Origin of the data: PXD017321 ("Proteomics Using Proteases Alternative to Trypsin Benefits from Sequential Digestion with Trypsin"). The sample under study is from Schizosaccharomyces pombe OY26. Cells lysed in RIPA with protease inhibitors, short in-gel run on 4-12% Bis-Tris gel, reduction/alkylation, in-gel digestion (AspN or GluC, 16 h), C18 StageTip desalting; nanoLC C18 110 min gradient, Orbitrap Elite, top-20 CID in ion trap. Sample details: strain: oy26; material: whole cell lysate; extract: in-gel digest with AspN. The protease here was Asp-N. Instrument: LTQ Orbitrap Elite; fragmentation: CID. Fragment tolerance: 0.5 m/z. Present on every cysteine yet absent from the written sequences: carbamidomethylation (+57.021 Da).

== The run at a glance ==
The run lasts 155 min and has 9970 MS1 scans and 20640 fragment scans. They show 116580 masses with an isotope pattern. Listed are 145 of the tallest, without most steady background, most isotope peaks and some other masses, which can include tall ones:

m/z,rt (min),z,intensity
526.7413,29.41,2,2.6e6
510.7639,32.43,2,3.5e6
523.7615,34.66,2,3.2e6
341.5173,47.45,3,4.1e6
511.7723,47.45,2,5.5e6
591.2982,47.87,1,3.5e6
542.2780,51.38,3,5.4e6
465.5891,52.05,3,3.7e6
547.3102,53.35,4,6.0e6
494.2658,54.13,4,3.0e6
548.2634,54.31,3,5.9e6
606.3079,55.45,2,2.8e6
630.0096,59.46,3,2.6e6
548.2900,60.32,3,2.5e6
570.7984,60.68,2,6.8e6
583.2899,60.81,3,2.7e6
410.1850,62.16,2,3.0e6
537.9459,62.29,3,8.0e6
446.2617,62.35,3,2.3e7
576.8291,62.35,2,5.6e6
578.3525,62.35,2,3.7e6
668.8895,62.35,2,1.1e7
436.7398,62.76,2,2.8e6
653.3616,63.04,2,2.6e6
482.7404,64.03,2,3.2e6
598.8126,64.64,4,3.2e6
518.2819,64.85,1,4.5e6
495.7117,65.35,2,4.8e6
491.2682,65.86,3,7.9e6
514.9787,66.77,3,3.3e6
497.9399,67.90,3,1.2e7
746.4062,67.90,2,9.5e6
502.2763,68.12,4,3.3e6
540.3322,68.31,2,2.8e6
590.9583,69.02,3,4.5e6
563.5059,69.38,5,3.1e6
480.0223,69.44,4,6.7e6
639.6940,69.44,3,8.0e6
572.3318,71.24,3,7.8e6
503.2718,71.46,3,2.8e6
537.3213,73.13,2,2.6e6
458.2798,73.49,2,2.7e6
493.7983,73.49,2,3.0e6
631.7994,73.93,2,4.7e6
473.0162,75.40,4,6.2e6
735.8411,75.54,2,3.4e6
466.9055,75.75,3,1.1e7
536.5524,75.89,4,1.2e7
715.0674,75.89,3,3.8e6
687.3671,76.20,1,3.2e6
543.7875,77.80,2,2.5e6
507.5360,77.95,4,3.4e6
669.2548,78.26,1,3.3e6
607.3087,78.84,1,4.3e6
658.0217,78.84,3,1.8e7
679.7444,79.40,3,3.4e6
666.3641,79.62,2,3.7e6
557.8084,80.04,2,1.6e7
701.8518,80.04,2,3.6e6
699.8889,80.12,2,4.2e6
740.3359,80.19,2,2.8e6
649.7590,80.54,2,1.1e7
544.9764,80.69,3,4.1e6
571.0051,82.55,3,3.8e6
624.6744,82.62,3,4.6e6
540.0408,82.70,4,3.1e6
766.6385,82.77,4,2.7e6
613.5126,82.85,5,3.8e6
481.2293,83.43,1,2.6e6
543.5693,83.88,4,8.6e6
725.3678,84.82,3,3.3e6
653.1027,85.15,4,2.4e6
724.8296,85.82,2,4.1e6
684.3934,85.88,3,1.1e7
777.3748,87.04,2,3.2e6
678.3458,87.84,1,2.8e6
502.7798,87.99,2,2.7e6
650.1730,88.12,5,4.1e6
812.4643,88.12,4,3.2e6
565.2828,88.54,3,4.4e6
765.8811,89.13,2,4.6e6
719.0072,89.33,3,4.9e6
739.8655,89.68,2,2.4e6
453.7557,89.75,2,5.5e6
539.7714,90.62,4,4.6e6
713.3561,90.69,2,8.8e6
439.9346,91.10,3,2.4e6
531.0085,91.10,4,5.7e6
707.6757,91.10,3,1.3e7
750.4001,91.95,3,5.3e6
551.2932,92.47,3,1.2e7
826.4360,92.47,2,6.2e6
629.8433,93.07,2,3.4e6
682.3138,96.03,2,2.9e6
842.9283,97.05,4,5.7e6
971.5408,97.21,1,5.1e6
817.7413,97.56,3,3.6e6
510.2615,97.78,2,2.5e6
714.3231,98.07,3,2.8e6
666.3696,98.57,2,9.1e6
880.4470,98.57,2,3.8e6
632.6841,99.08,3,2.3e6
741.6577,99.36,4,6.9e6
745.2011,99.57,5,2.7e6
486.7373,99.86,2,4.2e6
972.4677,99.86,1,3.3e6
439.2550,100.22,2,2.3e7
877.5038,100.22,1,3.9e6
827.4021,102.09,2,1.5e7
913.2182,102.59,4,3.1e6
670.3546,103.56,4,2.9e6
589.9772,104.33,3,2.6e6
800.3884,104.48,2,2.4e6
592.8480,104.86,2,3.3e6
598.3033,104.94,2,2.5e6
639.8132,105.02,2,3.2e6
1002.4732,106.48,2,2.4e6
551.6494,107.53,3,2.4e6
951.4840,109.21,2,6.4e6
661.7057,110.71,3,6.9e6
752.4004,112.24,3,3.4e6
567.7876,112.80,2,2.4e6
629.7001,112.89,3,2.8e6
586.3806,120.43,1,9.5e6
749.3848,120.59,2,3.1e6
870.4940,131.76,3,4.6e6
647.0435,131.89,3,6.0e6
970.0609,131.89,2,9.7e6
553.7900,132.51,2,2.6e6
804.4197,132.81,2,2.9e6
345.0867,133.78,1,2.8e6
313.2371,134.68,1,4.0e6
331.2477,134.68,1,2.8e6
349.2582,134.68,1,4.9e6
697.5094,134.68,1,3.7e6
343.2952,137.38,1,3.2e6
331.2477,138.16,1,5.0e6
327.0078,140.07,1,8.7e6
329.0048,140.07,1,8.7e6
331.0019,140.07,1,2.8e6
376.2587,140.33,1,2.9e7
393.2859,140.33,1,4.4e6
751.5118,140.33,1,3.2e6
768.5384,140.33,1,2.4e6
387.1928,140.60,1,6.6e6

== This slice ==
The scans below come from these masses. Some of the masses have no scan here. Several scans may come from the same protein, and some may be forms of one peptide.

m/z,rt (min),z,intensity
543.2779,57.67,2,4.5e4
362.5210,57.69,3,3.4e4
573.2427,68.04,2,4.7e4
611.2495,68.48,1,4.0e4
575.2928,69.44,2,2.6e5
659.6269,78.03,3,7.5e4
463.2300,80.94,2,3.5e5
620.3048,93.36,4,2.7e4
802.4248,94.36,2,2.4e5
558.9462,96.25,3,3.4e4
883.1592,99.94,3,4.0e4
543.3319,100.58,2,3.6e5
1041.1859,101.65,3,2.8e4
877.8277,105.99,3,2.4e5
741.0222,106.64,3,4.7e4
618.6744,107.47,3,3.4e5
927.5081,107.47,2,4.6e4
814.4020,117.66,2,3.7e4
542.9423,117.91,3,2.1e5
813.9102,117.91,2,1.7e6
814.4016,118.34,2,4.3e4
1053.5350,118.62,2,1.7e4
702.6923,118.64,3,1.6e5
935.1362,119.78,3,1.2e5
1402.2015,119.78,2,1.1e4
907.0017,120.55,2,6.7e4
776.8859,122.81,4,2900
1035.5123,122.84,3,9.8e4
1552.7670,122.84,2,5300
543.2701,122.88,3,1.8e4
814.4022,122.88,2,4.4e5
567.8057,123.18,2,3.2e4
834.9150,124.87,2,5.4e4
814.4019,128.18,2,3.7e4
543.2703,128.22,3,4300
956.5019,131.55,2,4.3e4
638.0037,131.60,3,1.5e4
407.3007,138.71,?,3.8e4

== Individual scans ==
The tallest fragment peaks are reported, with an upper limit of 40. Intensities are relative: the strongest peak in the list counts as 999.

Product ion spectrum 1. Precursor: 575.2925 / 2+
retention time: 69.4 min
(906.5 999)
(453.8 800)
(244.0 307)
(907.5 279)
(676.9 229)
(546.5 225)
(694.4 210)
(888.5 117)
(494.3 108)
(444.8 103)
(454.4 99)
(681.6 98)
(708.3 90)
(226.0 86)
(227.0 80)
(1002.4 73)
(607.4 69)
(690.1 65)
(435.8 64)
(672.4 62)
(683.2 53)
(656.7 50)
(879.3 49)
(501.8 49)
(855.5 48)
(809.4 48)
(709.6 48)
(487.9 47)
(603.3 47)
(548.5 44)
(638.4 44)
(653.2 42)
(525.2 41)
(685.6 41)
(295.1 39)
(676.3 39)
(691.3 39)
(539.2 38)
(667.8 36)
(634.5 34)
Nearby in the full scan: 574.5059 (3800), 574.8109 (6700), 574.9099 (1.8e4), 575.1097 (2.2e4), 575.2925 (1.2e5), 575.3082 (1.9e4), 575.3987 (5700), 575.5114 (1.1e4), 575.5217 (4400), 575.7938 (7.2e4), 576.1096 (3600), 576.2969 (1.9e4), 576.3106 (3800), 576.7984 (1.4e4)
Peptide call: DQPTTIKAFE (very high)
Protein: Fimbrin (fim1, O59945)
Peak annotations: 295.1: y2, 494.3: y4, 607.4: y5, 708.3: y6, 809.4: y7, 906.5: y8, 453.8: y8^2+, 244.0: b2, 855.5: b8, 1002.4: b9, 888.5: y8-18, 444.8: y8-18^2+, 226.0: b2-18, 525.2: b5-18, 638.4: b6-18, 907.5: y8 isotope

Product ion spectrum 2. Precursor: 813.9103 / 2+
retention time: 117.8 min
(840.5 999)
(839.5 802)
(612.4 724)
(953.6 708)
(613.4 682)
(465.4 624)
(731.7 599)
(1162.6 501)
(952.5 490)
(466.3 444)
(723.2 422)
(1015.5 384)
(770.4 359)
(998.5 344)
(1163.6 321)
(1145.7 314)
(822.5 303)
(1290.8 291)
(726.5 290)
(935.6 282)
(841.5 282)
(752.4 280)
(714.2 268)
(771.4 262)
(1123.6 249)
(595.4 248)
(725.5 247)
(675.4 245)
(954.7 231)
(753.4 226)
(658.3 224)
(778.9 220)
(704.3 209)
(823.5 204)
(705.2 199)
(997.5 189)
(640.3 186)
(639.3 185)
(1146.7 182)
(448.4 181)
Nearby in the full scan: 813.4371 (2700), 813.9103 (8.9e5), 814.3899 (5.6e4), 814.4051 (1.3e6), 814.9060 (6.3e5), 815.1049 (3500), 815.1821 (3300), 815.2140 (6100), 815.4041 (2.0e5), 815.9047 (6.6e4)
Peptide call: DSSTNGLINLFKNGF (very high)
Protein: Glucose-6-phosphate isomerase (pgi1, P78917)
Peak annotations: 465.4: y4, 612.4: y5, 725.5: y6, 839.5: y7, 952.5: y8, 675.4: b7, 1015.5: b10, 1162.6: b11, 1290.8: b12, 731.7: b14^2+, 595.4: y5-17, 935.6: y8-17, 658.3: b7-17, 770.4: b8-18, 997.5: b10-18, 998.5: b10-17, 1163.6: b11 isotope

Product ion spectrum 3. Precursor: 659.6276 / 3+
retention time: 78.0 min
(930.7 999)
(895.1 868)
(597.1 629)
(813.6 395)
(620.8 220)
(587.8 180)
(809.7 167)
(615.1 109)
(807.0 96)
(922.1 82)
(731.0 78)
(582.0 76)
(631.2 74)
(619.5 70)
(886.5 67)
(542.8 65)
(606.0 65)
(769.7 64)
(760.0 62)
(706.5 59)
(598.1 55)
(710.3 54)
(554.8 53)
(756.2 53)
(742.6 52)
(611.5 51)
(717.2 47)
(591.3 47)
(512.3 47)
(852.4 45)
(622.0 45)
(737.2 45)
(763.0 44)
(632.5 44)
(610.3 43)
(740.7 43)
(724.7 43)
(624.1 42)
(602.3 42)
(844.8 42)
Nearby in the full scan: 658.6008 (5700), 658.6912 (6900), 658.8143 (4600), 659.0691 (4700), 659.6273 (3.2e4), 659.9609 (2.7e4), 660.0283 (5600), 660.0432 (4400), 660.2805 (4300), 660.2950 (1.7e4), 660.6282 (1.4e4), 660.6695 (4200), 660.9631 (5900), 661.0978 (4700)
Peptide call: DEMMRFKAVENCNYAV (high)
Protein: Fimbrin (fim1, O59945)
Peak annotations: 813.6: b13^2+, 895.1: b14^2+, 597.1: b14^3+, 930.7: b15^2+, 620.8: b15^3+

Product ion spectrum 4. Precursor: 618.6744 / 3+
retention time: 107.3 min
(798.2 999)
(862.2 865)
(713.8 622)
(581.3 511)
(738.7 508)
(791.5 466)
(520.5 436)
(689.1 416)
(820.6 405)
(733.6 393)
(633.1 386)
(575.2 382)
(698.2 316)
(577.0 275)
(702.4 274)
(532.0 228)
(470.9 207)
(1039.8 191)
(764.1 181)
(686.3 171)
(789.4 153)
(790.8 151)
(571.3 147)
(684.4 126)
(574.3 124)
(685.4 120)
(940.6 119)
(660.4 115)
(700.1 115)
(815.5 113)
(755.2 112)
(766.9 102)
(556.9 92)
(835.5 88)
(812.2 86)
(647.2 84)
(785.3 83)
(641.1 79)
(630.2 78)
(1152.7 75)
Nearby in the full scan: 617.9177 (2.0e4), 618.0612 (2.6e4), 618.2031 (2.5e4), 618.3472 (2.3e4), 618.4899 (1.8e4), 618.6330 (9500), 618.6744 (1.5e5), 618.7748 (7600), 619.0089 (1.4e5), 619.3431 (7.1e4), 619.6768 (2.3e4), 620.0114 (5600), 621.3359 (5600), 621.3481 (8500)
Peptide call: DVLQRAEQVLQNAEKL (very high)
Protein: Fimbrin (fim1, O59945)
Peak annotations: 574.3: y5, 702.4: y6, 815.5: y7, 700.1: y12^2+, 764.1: y13^2+, 820.6: y14^2+, 940.6: b8, 470.9: b8^2+, 520.5: b9^2+, 1152.7: b10, 577.0: b10^2+, 641.1: b11^2+, 698.2: b12^2+, 733.6: b13^2+, 798.2: b14^2+, 862.2: b15^2+, 575.2: b15^3+, 684.4: y6-18, 689.1: b12-18^2+

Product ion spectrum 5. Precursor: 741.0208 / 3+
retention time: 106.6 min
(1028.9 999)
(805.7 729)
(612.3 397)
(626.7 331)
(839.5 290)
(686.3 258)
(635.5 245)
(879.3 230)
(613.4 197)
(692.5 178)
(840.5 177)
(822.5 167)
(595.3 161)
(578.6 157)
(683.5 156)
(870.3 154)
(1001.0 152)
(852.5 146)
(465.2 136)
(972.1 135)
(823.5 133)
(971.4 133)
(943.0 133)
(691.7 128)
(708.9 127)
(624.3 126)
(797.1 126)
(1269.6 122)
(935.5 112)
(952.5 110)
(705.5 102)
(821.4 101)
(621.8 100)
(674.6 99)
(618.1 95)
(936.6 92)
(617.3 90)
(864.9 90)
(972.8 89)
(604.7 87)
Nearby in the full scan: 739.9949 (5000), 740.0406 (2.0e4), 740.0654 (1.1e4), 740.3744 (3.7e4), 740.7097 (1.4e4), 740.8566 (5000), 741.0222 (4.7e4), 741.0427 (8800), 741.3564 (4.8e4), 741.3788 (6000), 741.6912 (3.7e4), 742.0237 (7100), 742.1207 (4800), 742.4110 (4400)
Against scan 2, this peptide measures about 594.23 Da heavier. The peaks in common include scan 2's y4, y5, y7 and y8. Moved by the same mass, divided by the ion's charge: that scan's b7 to 1269.6 (b12 here), b14^2+ to 1028.9 (b19^2+ here).
Peptide call: DVENHDSSTNGLINLFKNGF (high)
Protein: Glucose-6-phosphate isomerase (pgi1, P78917)
Peak annotations: 465.2: y4, 612.3: y5, 839.5: y7, 952.5: y8, 595.3: b5, 578.6: b11^2+, 1269.6: b12, 635.5: b12^2+, 691.7: b13^2+, 805.7: b15^2+, 879.3: b16^2+, 943.0: b17^2+, 1028.9: b19^2+, 686.3: b19^3+, 821.4: y7-18, 822.5: y7-17, 935.5: y8-17, 626.7: y17^3+ or b12-18^2+, 613.4: y5 isotope, 840.5: y7 isotope

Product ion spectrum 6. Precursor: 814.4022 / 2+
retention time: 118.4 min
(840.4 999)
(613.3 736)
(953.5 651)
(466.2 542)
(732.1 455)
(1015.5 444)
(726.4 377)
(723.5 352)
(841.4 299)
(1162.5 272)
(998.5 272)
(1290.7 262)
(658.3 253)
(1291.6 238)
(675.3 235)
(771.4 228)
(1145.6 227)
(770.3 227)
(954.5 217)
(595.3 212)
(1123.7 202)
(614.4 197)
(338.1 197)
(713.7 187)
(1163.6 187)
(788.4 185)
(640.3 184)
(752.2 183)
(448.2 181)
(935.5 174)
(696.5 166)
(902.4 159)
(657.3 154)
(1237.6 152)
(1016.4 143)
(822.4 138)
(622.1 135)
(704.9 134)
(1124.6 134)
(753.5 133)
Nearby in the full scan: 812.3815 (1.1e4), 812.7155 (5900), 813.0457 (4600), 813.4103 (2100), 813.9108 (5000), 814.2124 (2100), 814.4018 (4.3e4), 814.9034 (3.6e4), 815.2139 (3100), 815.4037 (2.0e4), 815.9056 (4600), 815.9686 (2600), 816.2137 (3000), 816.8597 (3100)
Relative to scan 2, the neutral mass is about 0.98 Da heavier. Shared peaks include that scan's b7, b10, b11, b12 and b14^2+.
Peptide call: DSSTNGLINLFKN[Deamidated]GF (high)
Protein: Glucose-6-phosphate isomerase (pgi1, P78917)
Peak annotations: 338.1: y3, 466.2: y4, 613.3: y5, 726.4: y6, 840.4: y7, 953.5: y8, 1123.7: y10, 1237.6: y11, 675.3: b7, 788.4: b8, 902.4: b9, 1015.5: b10, 1162.5: b11, 1290.7: b12, 732.1: b14^2+, 448.2: y4-18, 595.3: y5-18, 822.4: y7-18, 935.5: y8-18, 657.3: b7-18, 658.3: b7-17, 770.3: b8-18, 771.4: b8-17, 998.5: b10-17, 1145.6: b11-17, 614.4: y5 isotope, 841.4: y7 isotope, 954.5: y8 isotope, 1016.4: b10 isotope, 1124.6: y10 isotope, 1163.6: b11 isotope, 1291.6: b12 isotope

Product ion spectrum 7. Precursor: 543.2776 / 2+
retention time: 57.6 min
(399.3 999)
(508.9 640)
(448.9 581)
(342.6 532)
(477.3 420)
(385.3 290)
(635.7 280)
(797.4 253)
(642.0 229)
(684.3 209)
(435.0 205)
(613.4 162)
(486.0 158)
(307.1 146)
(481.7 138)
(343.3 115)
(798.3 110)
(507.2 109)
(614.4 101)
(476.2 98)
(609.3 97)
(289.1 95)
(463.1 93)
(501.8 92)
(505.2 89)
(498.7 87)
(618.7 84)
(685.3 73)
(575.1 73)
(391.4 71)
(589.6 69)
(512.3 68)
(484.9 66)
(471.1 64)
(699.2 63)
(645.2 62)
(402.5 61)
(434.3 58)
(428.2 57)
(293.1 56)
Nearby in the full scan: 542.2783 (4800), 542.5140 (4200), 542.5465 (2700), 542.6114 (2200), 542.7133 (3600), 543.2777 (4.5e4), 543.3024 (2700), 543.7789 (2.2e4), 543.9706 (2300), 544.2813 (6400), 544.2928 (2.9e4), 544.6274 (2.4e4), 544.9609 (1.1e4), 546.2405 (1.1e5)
Peptide call: DRGFHALVGN (very high)
Protein: Putative lysine N-acyltransferase C17G9.06c (SPBC17G9.06c, Q9UUE3)
Peak annotations: 289.1: y3, 486.0: y9^2+, 476.2: b4, 613.4: b5, 307.1: b5^2+, 684.3: b6, 342.6: b6^2+, 797.4: b7, 399.3: b7^2+, 448.9: b8^2+, 477.3: b9^2+, 685.3: b6 isotope, 798.3: b7 isotope

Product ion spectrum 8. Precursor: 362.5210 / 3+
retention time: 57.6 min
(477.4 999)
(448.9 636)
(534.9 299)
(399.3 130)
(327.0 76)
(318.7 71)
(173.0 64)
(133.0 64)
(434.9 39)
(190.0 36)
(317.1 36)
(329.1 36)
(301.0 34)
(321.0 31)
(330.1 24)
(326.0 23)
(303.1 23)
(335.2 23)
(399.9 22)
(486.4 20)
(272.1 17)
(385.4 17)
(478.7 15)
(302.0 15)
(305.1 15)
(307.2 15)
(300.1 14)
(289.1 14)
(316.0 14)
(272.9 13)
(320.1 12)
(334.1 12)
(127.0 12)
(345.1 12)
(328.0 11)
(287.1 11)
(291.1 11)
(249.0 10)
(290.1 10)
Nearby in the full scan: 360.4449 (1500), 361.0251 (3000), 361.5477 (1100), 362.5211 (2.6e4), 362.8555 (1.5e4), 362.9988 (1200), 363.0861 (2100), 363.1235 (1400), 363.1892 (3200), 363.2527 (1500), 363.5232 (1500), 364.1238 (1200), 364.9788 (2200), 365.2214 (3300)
The same neutral mass as scan 7, at another charge and at about the same time. Shared peaks include scan 7's b7^2+, b8^2+ and b9^2+.
Peptide call: DRGFHALVGN (very high)
Protein: Putative lysine N-acyltransferase C17G9.06c (SPBC17G9.06c, Q9UUE3)
Peak annotations: 133.0: y1, 190.0: y2, 329.1: b3, 399.3: b7^2+, 448.9: b8^2+, 477.4: b9^2+, 173.0: y2-17, 301.0: a3

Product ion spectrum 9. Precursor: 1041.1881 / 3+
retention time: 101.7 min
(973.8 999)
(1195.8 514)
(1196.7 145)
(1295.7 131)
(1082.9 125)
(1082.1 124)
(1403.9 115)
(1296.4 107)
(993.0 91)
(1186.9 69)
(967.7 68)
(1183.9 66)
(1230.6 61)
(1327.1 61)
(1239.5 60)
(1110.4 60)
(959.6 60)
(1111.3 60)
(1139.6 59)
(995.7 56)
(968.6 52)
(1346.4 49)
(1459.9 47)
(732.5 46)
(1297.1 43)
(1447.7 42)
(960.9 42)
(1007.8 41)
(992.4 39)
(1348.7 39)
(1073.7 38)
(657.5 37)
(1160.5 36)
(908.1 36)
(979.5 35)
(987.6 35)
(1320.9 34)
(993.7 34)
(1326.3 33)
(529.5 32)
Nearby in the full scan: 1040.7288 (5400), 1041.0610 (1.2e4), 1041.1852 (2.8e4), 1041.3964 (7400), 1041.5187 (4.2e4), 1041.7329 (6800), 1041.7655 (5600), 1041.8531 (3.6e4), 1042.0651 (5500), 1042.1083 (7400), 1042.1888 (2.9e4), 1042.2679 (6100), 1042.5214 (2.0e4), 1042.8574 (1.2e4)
Peptide call: DNFKCIENNNVVINSAKAMGGISITNIGAG (high)
Protein: Fimbrin (fim1, O59945)
Peak annotations: 732.5: y8, 959.6: y11, 1348.7: b11, 1082.1: b19^2+, 1195.8: b22^2+, 1295.7: b24^2+, 1346.4: b25^2+, 1459.9: b27^2+, 973.8: b27^3+

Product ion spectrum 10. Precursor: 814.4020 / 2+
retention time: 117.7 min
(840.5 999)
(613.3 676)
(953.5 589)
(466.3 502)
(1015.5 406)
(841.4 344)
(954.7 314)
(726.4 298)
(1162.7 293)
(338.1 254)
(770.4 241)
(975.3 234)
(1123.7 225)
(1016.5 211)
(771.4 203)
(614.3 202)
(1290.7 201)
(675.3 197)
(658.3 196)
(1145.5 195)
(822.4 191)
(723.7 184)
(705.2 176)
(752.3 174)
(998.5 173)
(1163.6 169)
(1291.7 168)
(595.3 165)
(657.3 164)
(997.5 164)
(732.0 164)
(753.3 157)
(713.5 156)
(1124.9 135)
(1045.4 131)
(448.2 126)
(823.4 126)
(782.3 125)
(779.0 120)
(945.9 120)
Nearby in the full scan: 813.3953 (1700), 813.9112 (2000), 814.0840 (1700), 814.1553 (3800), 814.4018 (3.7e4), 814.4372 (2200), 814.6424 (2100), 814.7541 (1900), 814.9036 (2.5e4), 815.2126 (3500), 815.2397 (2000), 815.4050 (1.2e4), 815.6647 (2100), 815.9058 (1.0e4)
The same precursor as scan 6. The peaks in common include that scan's b14^2+, y3, y4, y5, y6, y7, y8 and y10.
Peptide call: DSSTNGLINLFKN[Deamidated]GF (high)
Protein: Glucose-6-phosphate isomerase (pgi1, P78917)
Peak annotations: 338.1: y3, 466.3: y4, 613.3: y5, 726.4: y6, 840.5: y7, 953.5: y8, 1123.7: y10, 713.5: y13^2+, 675.3: b7, 1015.5: b10, 1162.7: b11, 1290.7: b12, 732.0: b14^2+, 448.2: y4-18, 595.3: y5-18, 657.3: b7-18, 658.3: b7-17, 770.4: b8-18, 997.5: b10-18, 998.5: b10-17, 1145.5: b11-17, 614.3: y5 isotope, 841.4: y7 isotope, 1016.5: b10 isotope, 1163.6: b11 isotope, 1291.7: b12 isotope

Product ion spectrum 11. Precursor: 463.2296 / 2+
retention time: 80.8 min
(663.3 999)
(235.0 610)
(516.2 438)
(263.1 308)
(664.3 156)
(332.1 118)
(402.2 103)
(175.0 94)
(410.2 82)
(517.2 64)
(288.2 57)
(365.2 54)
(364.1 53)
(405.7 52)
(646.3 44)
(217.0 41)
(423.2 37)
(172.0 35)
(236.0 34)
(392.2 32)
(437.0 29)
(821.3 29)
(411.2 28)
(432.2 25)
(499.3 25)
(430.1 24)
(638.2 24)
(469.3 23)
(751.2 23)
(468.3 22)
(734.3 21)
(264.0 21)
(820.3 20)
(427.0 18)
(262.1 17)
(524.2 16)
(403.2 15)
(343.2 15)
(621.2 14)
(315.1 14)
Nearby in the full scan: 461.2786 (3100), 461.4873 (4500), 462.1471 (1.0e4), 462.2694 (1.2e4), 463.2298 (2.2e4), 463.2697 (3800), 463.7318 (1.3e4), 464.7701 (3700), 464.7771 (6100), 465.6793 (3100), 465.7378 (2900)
Peptide call: DFFNNLR (very high)
Protein: Fimbrin (fim1, O59945)
Peak annotations: 175.0: y1, 288.2: y2, 402.2: y3, 516.2: y4, 663.3: y5, 332.1: y5^2+, 405.7: y6^2+, 263.1: b2, 410.2: b3, 524.2: b4, 638.2: b5, 751.2: b6, 499.3: y4-17, 646.3: y5-17, 392.2: b3-18, 621.2: b5-17, 734.3: b6-17, 235.0: a2, 403.2: y3 isotope, 411.2: b3 isotope, 517.2: y4 isotope, 664.3: y5 isotope

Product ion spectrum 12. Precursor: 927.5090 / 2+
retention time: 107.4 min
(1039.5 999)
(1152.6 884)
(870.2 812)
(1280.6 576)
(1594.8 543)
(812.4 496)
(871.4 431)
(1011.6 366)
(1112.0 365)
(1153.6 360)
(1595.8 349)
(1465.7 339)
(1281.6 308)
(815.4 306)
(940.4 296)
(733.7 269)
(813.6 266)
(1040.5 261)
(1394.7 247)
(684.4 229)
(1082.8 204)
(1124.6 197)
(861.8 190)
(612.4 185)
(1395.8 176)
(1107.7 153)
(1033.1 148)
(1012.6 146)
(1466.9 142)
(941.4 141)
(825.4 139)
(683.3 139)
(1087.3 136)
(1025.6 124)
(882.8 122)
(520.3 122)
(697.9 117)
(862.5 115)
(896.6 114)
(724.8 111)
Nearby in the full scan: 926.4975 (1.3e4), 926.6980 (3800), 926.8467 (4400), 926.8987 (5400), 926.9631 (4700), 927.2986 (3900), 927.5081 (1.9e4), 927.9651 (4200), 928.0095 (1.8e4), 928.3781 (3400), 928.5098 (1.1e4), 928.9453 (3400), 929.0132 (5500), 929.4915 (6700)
Same neutral mass as scan 4, in a different charge state and at about the same time. Shared peaks include scan 4's b8, b9^2+, b10, b12^2+ and y7.
Peptide call: DVLQRAEQVLQNAEKL (very high)
Protein: Fimbrin (fim1, O59945)
Peak annotations: 815.4: y7, 870.2: y15^2+, 612.4: b5, 683.3: b6, 812.4: b7, 940.4: b8, 1039.5: b9, 520.3: b9^2+, 1152.6: b10, 1280.6: b11, 1394.7: b12, 697.9: b12^2+, 1465.7: b13, 1594.8: b14, 684.4: y6-18, 1025.6: y9-17, 1124.6: a10, 813.6: b7 isotope, 941.4: b8 isotope, 1040.5: b9 isotope, 1153.6: b10 isotope, 1281.6: b11 isotope, 1395.8: b12 isotope, 1466.9: b13 isotope, 1595.8: b14 isotope

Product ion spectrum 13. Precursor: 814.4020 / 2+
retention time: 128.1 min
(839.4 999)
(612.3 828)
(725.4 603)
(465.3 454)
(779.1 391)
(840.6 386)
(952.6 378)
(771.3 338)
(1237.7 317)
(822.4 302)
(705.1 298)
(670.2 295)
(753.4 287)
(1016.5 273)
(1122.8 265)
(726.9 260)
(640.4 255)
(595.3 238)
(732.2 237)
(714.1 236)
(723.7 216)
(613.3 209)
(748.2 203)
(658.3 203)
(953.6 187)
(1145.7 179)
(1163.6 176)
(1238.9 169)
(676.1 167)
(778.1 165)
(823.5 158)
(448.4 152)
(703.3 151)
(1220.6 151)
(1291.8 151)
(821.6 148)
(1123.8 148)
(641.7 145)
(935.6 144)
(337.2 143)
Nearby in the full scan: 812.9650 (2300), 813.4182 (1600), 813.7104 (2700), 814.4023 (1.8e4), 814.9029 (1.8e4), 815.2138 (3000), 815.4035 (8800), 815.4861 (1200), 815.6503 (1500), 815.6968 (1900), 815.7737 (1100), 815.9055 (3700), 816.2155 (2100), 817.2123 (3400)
Relative to scan 2, this peptide measures about 0.98 Da heavier. Shared peaks include scan 2's y4, y5, y6, y7 and y8.
Peptide call: DSSTN[Deamidated]GLINLFKNGF (high)
Protein: Glucose-6-phosphate isomerase (pgi1, P78917)
Peak annotations: 337.2: y3, 465.3: y4, 612.3: y5, 725.4: y6, 839.4: y7, 952.6: y8, 1122.8: y10, 1237.7: y11, 670.2: y12^2+, 1016.5: b10, 1163.6: b11, 1291.8: b12, 595.3: y5-17, 822.4: y7-17, 935.6: y8-17, 1220.6: y11-17, 658.3: b7-18, 771.3: b8-18, 1145.7: b11-18, 613.3: y5 isotope, 823.5: y7-17 isotope, 840.6: y7 isotope, 953.6: y8 isotope, 1123.8: y10 isotope

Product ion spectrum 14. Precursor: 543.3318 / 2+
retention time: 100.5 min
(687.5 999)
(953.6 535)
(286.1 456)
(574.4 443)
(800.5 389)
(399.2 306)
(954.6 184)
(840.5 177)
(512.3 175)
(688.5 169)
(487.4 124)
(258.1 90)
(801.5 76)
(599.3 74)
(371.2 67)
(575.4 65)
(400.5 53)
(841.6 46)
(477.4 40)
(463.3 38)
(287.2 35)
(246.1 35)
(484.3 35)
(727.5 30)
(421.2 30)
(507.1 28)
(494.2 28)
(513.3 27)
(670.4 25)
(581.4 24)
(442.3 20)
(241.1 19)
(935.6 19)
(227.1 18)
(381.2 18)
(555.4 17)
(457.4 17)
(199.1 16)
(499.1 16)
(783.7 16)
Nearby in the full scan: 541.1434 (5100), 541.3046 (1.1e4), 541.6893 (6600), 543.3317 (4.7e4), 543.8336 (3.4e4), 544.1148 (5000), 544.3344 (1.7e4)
Peptide call: DGLILSKLIN (very high)
Protein: Fimbrin (fim1, O59945)
Peak annotations: 246.1: y2, 487.4: y4, 574.4: y5, 687.5: y6, 800.5: y7, 286.1: b3, 399.2: b4, 512.3: b5, 599.3: b6, 727.5: b7, 840.5: b8, 953.6: b9, 670.4: y6-17, 381.2: b4-18, 494.2: b5-18, 581.4: b6-18, 935.6: b9-18, 258.1: a3, 371.2: a4, 484.3: a5, 513.3: b5 isotope, 575.4: y5 isotope, 688.5: y6 isotope, 801.5: y7 isotope, 841.6: b8 isotope, 954.6: b9 isotope

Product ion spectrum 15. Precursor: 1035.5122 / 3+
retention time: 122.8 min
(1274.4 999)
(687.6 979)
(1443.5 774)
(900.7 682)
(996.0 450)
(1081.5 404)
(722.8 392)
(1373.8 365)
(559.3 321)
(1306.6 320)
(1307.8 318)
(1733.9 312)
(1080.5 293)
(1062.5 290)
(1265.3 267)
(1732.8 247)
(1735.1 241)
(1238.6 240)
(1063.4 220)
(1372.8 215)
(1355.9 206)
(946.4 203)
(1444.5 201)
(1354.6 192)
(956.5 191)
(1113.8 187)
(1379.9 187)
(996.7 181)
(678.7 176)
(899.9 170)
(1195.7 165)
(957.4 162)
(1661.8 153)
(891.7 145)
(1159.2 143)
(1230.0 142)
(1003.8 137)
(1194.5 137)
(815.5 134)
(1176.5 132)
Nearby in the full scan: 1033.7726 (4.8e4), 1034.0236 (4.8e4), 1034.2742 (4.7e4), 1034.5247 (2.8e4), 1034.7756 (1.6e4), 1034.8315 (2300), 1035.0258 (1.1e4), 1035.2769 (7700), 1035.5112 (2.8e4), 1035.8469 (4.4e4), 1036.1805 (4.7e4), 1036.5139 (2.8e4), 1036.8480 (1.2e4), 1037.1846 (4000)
Peptide call: DVSDGENYTVLLNQLAPELCSRAPLQTT (high)
Protein: Fimbrin (fim1, O59945)
Peak annotations: 559.3: y5, 1372.8: y12, 899.9: y16^2+, 956.5: y17^2+, 1194.5: y21^2+, 1080.5: b10, 1306.6: b12, 1661.8: b15, 1732.8: b16, 1354.6: y12-18, 1176.5: b11-17, 1062.5: y19^2+ or b10-18, 1307.8: b12 isotope, 1733.9: b16 isotope

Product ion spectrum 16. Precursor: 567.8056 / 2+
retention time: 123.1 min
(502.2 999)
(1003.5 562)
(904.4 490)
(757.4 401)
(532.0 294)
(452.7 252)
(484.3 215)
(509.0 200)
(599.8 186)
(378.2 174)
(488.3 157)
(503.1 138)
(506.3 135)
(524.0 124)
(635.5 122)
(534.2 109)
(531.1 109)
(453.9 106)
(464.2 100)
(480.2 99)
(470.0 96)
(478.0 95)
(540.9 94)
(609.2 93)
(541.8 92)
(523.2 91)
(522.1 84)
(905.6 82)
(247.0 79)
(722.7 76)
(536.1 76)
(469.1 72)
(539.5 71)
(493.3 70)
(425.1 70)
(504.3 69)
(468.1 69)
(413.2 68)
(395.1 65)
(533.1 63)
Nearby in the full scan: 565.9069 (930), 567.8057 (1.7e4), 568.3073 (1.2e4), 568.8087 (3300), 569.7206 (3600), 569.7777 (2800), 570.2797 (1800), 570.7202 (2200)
Peptide call: DPSISTGVFVL (very high)
Protein: Fimbrin (fim1, O59945)
Peak annotations: 378.2: y3, 534.2: y5, 413.2: b4, 757.4: b8, 904.4: b9, 1003.5: b10, 395.1: b4-18

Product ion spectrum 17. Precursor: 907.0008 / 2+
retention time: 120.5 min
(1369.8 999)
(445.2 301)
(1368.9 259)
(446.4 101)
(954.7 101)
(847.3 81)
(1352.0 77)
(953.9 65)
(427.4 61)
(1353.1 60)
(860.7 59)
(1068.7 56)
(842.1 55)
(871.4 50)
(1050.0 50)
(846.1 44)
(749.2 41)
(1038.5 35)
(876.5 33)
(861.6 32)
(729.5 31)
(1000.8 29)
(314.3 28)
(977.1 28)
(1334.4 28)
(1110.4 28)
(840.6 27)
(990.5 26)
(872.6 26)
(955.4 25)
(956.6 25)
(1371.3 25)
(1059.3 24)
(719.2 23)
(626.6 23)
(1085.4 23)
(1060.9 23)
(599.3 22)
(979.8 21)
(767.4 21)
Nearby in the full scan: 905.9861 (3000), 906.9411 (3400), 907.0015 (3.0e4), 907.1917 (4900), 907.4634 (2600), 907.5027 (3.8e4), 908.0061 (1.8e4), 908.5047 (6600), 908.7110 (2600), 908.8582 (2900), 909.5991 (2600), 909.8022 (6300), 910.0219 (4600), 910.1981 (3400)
Peptide call: DGLILSKLINDSVPDTI (high)
Protein: Fimbrin (fim1, O59945)
Peak annotations: 445.2: y4, 860.7: y8, 840.6: b8, 953.9: b9, 1368.9: b13, 427.4: y4-18, 1068.7: y10-18, 446.4: y4 isotope, 861.6: y8 isotope

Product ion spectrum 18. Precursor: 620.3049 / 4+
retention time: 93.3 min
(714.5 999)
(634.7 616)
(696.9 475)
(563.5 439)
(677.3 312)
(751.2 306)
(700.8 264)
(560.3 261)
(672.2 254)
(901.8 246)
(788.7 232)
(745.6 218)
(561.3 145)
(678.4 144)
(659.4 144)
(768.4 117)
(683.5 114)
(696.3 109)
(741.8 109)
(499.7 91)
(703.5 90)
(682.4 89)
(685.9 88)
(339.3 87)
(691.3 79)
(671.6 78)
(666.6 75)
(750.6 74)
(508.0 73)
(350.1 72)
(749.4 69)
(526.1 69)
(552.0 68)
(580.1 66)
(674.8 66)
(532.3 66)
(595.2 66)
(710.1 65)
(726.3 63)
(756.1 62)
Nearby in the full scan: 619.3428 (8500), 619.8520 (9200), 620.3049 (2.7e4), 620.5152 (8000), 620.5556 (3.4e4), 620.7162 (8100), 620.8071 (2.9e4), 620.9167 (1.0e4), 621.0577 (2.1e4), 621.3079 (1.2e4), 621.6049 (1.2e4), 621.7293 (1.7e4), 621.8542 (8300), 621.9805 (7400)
Peptide call: EVYWVPEDRIAPFAQPWHTH (high)
Protein: Putative lysine N-acyltransferase C17G9.06c (SPBC17G9.06c, Q9UUE3)
Peak annotations: 580.1: y4, 788.7: y13^2+, 526.1: y13^3+, 634.7: y16^3+, 560.3: b4-18, 339.3: y5^2+ or b5^2+, 659.4: b5-18 or y5-18, 677.3: y5 or b5, 901.8: y15^2+ or b15^2+

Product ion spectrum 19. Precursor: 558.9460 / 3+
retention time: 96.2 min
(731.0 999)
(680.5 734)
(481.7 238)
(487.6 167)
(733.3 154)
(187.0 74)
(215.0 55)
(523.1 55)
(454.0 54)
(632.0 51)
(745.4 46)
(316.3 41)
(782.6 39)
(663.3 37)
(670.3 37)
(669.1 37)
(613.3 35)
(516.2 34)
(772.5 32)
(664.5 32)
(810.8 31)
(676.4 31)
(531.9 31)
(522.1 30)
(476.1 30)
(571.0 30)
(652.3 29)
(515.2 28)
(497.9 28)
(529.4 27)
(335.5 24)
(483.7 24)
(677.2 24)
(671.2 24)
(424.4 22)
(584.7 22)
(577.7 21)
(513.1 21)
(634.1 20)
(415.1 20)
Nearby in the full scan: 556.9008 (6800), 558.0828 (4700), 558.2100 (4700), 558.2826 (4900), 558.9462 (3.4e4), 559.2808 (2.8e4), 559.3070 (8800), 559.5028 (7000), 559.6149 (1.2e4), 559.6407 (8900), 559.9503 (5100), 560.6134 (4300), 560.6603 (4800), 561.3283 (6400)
Peptide call: DVTPSIHDFFNNLR (very high)
Protein: Fimbrin (fim1, O59945)
Peak annotations: 516.2: y4, 663.3: y5, 531.9: y8^2+, 632.0: y10^2+, 680.5: y11^2+, 731.0: y12^2+, 487.6: y12^3+, 215.0: b2, 316.3: b3, 613.3: b6, 481.7: y12-18^3+, 187.0: a2

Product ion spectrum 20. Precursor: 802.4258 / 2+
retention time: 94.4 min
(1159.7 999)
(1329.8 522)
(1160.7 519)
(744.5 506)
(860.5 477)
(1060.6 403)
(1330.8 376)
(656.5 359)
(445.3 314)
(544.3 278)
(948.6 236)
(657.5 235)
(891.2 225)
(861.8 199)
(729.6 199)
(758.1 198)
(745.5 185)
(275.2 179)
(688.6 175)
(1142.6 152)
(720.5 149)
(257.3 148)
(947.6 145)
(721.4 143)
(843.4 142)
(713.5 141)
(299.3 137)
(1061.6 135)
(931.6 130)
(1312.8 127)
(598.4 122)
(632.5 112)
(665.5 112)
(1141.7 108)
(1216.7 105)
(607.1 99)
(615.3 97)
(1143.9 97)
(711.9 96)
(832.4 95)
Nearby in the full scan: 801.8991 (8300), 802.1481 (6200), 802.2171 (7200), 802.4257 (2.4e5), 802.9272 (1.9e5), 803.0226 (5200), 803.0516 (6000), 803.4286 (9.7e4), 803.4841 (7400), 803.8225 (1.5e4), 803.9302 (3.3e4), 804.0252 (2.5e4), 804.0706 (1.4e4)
Peptide call: DLGKNQGFSLVGIQGA (very high)
Protein: Fimbrin (fim1, O59945)
Peak annotations: 275.2: y3, 445.3: y5, 544.3: y6, 657.5: y7, 744.5: y8, 948.6: y10, 688.6: y14^2+, 656.5: b6, 713.5: b7, 860.5: b8, 947.6: b9, 1060.6: b10, 1159.7: b11, 1216.7: b12, 1329.8: b13, 665.5: b13^2+, 729.6: b14^2+, 758.1: b15^2+, 257.3: y3-18, 931.6: y10-17, 843.4: b8-17, 1141.7: b11-18, 1142.6: b11-17, 1312.8: b13-17, 745.5: y8 isotope, 1061.6: b10 isotope, 1160.7: b11 isotope, 1330.8: b13 isotope

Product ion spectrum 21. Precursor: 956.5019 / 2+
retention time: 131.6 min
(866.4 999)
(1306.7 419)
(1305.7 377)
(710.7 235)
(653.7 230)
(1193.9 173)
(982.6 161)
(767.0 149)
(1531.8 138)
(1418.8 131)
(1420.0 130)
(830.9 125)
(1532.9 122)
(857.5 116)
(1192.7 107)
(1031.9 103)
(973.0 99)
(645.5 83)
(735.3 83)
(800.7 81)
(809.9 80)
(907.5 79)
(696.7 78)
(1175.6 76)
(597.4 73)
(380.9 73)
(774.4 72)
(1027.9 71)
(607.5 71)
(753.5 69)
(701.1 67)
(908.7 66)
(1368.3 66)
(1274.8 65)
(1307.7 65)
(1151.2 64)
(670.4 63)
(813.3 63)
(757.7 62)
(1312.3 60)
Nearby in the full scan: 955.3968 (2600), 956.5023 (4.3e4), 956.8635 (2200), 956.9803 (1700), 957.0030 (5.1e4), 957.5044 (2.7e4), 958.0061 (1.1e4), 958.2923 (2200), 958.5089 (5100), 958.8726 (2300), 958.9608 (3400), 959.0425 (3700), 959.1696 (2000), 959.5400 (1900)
Peptide call: DFFNNLRDGLILLQAY (very high)
Protein: Fimbrin (fim1, O59945)
Peak annotations: 607.5: y5, 1274.8: y11, 907.5: b7, 1192.7: b10, 1305.7: b11, 653.7: b11^2+, 1418.8: b12, 1531.8: b13, 830.9: b14^2+, 866.4: b15^2+, 1175.6: b10-17, 1420.0: b12 isotope, 1532.9: b13 isotope

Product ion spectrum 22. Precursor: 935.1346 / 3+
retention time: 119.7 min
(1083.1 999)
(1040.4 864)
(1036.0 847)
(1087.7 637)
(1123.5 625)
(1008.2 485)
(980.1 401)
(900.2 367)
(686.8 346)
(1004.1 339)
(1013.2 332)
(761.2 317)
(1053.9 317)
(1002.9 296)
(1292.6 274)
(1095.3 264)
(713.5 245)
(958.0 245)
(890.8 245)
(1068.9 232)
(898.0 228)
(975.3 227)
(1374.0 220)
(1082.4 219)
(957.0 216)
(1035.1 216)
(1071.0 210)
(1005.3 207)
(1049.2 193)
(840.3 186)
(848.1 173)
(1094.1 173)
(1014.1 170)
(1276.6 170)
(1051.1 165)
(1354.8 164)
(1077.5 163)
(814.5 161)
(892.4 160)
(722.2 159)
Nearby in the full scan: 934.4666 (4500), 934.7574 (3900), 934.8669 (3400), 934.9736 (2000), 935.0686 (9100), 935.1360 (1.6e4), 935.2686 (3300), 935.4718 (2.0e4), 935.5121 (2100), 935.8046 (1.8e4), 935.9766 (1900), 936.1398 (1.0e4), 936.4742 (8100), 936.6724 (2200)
Peptide call: DGENYTVLLNQLAPELCSRAPLQTT (high)
Protein: Fimbrin (fim1, O59945)
Peak annotations: 686.8: y12^2+, 722.2: y13^2+, 900.2: y16^2+, 1013.2: y18^2+, 892.4: b8, 1087.7: b19^2+, 1123.5: b20^2+, 1292.6: b23^2+, 713.5: y13-18^2+, 761.2: b7-18, 957.0: y17^2+ or b17-18^2+

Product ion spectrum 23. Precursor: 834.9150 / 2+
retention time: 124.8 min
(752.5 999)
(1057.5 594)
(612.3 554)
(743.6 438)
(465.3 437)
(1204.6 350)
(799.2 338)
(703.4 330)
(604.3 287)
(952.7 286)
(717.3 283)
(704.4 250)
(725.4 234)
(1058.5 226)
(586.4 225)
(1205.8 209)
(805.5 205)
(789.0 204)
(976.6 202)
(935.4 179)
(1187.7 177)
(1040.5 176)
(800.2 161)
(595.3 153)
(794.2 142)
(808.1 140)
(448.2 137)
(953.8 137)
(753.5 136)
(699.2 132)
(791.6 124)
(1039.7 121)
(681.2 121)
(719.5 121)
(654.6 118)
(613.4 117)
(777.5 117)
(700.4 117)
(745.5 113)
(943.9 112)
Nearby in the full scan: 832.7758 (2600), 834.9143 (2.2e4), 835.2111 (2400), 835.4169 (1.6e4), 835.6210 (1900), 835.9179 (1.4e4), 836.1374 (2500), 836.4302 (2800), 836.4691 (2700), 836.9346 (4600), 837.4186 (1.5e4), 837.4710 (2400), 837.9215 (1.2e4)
Peptide call: no confident match

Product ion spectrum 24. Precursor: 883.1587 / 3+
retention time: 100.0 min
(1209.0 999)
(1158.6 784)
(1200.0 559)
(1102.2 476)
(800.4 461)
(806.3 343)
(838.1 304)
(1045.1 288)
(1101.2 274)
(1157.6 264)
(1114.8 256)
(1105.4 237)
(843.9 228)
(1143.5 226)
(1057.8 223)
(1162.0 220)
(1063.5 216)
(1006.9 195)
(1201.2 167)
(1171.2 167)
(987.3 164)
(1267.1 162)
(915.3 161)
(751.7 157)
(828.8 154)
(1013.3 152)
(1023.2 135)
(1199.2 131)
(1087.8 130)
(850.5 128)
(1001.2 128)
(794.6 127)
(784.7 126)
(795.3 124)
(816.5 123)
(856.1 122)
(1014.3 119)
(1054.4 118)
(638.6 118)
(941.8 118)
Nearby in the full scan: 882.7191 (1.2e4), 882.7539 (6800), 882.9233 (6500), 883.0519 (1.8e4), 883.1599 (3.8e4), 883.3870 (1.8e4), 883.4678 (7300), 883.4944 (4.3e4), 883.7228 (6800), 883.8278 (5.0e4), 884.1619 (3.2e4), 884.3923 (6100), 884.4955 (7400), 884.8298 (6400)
Peptide call: [Acetyl]-M[Oxidation]LALKLQKKYPELTNEEILTLT (high)
Protein: Fimbrin (fim1, O59945)
Peak annotations: 638.6: b10^2+, 751.7: b12^2+, 1101.2: b18^2+, 1157.6: b19^2+, 806.3: b20^3+, 1199.2: b20-18^2+

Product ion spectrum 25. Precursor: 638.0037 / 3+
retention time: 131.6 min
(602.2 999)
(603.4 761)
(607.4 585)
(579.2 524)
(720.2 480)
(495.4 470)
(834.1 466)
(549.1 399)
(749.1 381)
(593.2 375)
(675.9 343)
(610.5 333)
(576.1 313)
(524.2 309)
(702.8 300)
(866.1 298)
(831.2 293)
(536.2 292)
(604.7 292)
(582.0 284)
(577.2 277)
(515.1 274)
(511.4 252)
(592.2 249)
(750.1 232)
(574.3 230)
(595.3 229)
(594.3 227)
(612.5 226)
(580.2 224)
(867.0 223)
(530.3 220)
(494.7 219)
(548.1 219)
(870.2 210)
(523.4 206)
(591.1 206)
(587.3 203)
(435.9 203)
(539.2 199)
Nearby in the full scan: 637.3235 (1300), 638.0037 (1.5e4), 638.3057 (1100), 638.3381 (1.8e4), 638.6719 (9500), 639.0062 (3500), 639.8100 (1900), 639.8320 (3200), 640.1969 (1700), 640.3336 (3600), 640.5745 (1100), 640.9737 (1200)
Peptide call: DFFNNLRDGLILLQAY (high)
Protein: Fimbrin (fim1, O59945)
Peak annotations: 607.4: y5, 720.2: y6, 524.2: b4, 866.1: b15^2+

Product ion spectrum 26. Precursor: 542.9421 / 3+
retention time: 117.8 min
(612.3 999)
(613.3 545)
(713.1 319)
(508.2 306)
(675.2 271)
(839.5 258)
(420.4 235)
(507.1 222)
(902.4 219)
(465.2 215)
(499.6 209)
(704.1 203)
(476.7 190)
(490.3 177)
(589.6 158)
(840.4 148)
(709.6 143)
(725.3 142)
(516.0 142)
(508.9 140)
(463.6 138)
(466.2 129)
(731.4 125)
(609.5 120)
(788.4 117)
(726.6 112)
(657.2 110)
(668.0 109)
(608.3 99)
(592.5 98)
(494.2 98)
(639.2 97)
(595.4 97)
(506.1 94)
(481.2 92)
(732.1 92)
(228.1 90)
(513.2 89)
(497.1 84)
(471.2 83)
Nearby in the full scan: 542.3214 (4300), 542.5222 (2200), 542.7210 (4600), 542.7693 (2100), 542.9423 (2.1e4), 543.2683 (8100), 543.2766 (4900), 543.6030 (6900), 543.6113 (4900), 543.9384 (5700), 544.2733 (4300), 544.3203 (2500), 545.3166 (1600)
Same neutral mass as scan 2, in a different charge state and at about the same time. The peaks in common include that scan's b7, b14^2+, y4, y5, y6 and y7.
Peptide call: DSSTNGLINLFKNGF (very high)
Protein: Glucose-6-phosphate isomerase (pgi1, P78917)
Peak annotations: 465.2: y4, 612.3: y5, 725.3: y6, 839.5: y7, 420.4: y7^2+, 476.7: y8^2+, 713.1: y13^2+, 675.2: b7, 788.4: b8, 902.4: b9, 508.2: b10^2+, 731.4: b14^2+, 840.4: y7 isotope

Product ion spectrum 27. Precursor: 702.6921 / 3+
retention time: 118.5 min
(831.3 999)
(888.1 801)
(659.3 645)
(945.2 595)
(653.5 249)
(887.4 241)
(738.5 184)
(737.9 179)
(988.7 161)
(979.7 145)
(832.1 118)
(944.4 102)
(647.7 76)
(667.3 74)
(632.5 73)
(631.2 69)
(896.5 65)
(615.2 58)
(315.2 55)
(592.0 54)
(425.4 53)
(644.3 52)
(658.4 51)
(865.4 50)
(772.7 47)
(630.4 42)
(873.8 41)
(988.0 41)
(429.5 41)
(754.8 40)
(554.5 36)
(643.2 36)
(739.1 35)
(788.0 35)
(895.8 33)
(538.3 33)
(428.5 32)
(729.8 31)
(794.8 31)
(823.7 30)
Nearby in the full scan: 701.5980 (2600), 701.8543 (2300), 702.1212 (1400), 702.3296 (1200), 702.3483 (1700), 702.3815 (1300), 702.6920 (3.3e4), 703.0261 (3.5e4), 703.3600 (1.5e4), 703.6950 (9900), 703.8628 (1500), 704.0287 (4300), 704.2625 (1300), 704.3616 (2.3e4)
Peptide call: DAEGEREARVFTLWLNSL (very high)
Protein: Fimbrin (fim1, O59945)
Peak annotations: 632.5: y5, 658.4: b6, 737.9: b13^2+, 831.3: b14^2+, 887.4: b15^2+, 944.4: b16^2+, 988.0: b17^2+, 659.3: b17^3+, 315.2: y3-18

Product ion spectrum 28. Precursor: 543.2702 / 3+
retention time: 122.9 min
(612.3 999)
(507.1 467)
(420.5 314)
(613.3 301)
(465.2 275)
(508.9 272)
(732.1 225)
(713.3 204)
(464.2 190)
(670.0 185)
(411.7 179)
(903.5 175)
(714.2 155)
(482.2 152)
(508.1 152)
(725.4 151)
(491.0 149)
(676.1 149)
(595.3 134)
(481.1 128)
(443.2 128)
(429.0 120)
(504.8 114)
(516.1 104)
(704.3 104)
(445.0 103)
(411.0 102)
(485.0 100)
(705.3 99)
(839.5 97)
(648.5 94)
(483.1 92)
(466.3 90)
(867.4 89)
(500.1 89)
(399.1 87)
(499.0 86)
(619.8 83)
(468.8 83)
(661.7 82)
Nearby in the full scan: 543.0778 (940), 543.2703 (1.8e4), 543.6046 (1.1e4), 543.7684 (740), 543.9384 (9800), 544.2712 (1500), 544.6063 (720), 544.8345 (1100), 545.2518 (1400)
Same neutral mass as scan 13, at another charge, but 5 min earlier. Shared peaks include that scan's y4, y5, y6, y7 and y12^2+.
Peptide call: DSSTN[Deamidated]GLINLFKNGF (high)
Protein: Glucose-6-phosphate isomerase (pgi1, P78917)
Peak annotations: 465.2: y4, 612.3: y5, 725.4: y6, 839.5: y7, 420.5: y7^2+, 619.8: y11^2+, 670.0: y12^2+, 713.3: y13^2+, 903.5: b9, 508.9: b10^2+, 732.1: b14^2+, 595.3: y5-17, 466.3: y4 isotope, 613.3: y5 isotope

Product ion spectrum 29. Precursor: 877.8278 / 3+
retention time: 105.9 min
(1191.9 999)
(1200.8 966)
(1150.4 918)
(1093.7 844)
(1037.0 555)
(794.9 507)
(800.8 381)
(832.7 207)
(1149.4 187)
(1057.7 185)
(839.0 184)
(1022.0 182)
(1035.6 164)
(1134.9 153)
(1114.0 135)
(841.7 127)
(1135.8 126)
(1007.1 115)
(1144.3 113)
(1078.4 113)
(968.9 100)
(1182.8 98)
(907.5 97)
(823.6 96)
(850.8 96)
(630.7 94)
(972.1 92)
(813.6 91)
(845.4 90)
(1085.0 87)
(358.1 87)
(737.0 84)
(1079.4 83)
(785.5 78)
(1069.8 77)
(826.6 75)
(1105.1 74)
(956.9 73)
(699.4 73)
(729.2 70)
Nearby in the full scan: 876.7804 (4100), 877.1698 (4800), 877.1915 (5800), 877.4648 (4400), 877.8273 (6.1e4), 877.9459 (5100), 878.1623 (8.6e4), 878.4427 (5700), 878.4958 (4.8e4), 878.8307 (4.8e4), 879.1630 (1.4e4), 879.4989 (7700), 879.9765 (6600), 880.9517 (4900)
Peptide call: [Acetyl]-MLALKLQKKYPELTNEEILTLT (high)
Protein: Fimbrin (fim1, O59945)
Peak annotations: 832.7: y14^2+, 358.1: b3, 630.7: b10^2+, 850.8: b14^2+, 907.5: b15^2+, 972.1: b16^2+, 1037.0: b17^2+, 729.2: b18^3+, 800.8: b20^3+, 841.7: b14-18^2+, 823.6: b7-17 or y14-18^2+

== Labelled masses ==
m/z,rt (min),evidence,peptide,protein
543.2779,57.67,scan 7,DRGFHALVGN,SPBC17G9.06c
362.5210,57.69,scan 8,DRGFHALVGN,SPBC17G9.06c
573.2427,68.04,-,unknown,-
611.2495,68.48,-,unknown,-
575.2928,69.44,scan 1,DQPTTIKAFE,fim1
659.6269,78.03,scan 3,DEMMRFKAVENCNYAV,fim1
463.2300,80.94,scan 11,DFFNNLR,fim1
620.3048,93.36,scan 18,EVYWVPEDRIAPFAQPWHTH,SPBC17G9.06c
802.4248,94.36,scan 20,DLGKNQGFSLVGIQGA,fim1
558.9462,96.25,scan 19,DVTPSIHDFFNNLR,fim1
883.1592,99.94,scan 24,[Acetyl]-M[Oxidation]LALKLQKKYPELTNEEILTLT,fim1
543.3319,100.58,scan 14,DGLILSKLIN,fim1
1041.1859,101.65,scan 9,DNFKCIENNNVVINSAKAMGGISITNIGAG,fim1
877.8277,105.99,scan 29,[Acetyl]-MLALKLQKKYPELTNEEILTLT,fim1
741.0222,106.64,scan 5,DVENHDSSTNGLINLFKNGF,pgi1
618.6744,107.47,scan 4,DVLQRAEQVLQNAEKL,fim1
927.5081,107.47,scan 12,DVLQRAEQVLQNAEKL,fim1
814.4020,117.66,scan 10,DSSTNGLINLFKN[Deamidated]GF,pgi1
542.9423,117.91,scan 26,DSSTNGLINLFKNGF,pgi1
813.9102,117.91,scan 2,DSSTNGLINLFKNGF,pgi1
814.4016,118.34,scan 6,DSSTNGLINLFKN[Deamidated]GF,pgi1
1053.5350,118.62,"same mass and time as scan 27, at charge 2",DAEGEREARVFTLWLNSL,fim1
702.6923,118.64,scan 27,DAEGEREARVFTLWLNSL,fim1
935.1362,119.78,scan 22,DGENYTVLLNQLAPELCSRAPLQTT,fim1
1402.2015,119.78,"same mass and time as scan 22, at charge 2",DGENYTVLLNQLAPELCSRAPLQTT,fim1
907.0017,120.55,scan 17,DGLILSKLINDSVPDTI,fim1
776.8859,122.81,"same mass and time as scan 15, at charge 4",DVSDGENYTVLLNQLAPELCSRAPLQTT,fim1
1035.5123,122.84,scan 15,DVSDGENYTVLLNQLAPELCSRAPLQTT,fim1
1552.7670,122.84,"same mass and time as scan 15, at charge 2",DVSDGENYTVLLNQLAPELCSRAPLQTT,fim1
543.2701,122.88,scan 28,DSSTN[Deamidated]GLINLFKNGF,pgi1
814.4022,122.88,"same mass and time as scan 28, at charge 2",DSSTN[Deamidated]GLINLFKNGF,pgi1
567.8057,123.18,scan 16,DPSISTGVFVL,fim1
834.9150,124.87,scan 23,unknown,-
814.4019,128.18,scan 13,DSSTN[Deamidated]GLINLFKNGF,pgi1
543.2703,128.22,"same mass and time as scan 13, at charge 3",DSSTN[Deamidated]GLINLFKNGF,pgi1
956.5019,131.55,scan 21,DFFNNLRDGLILLQAY,fim1
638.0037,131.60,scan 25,DFFNNLRDGLILLQAY,fim1
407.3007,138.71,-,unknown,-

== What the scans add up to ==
- Scans 1, 3, 4, 9, 11, 12, 14, 15, 16, 17, 19, 20, 21, 22, 24, 25, 27 and 29: 15 peptides of Fimbrin (fim1, O59945). These scans cover residues 1-22, 37-46, 151-167, 182-211, 290-333, 381-421, 442-473 and 536-546 of its 614 residues.
- Scans 2, 5, 6, 10, 13, 26 and 28: 2 peptides of Glucose-6-phosphate isomerase (pgi1, P78917). These scans cover residues 531-550 of its 550 residues.
- Scans 7, 8 and 18: 2 peptides of Putative lysine N-acyltransferase C17G9.06c (SPBC17G9.06c, Q9UUE3). These scans cover residues 224-253 of its 334 residues.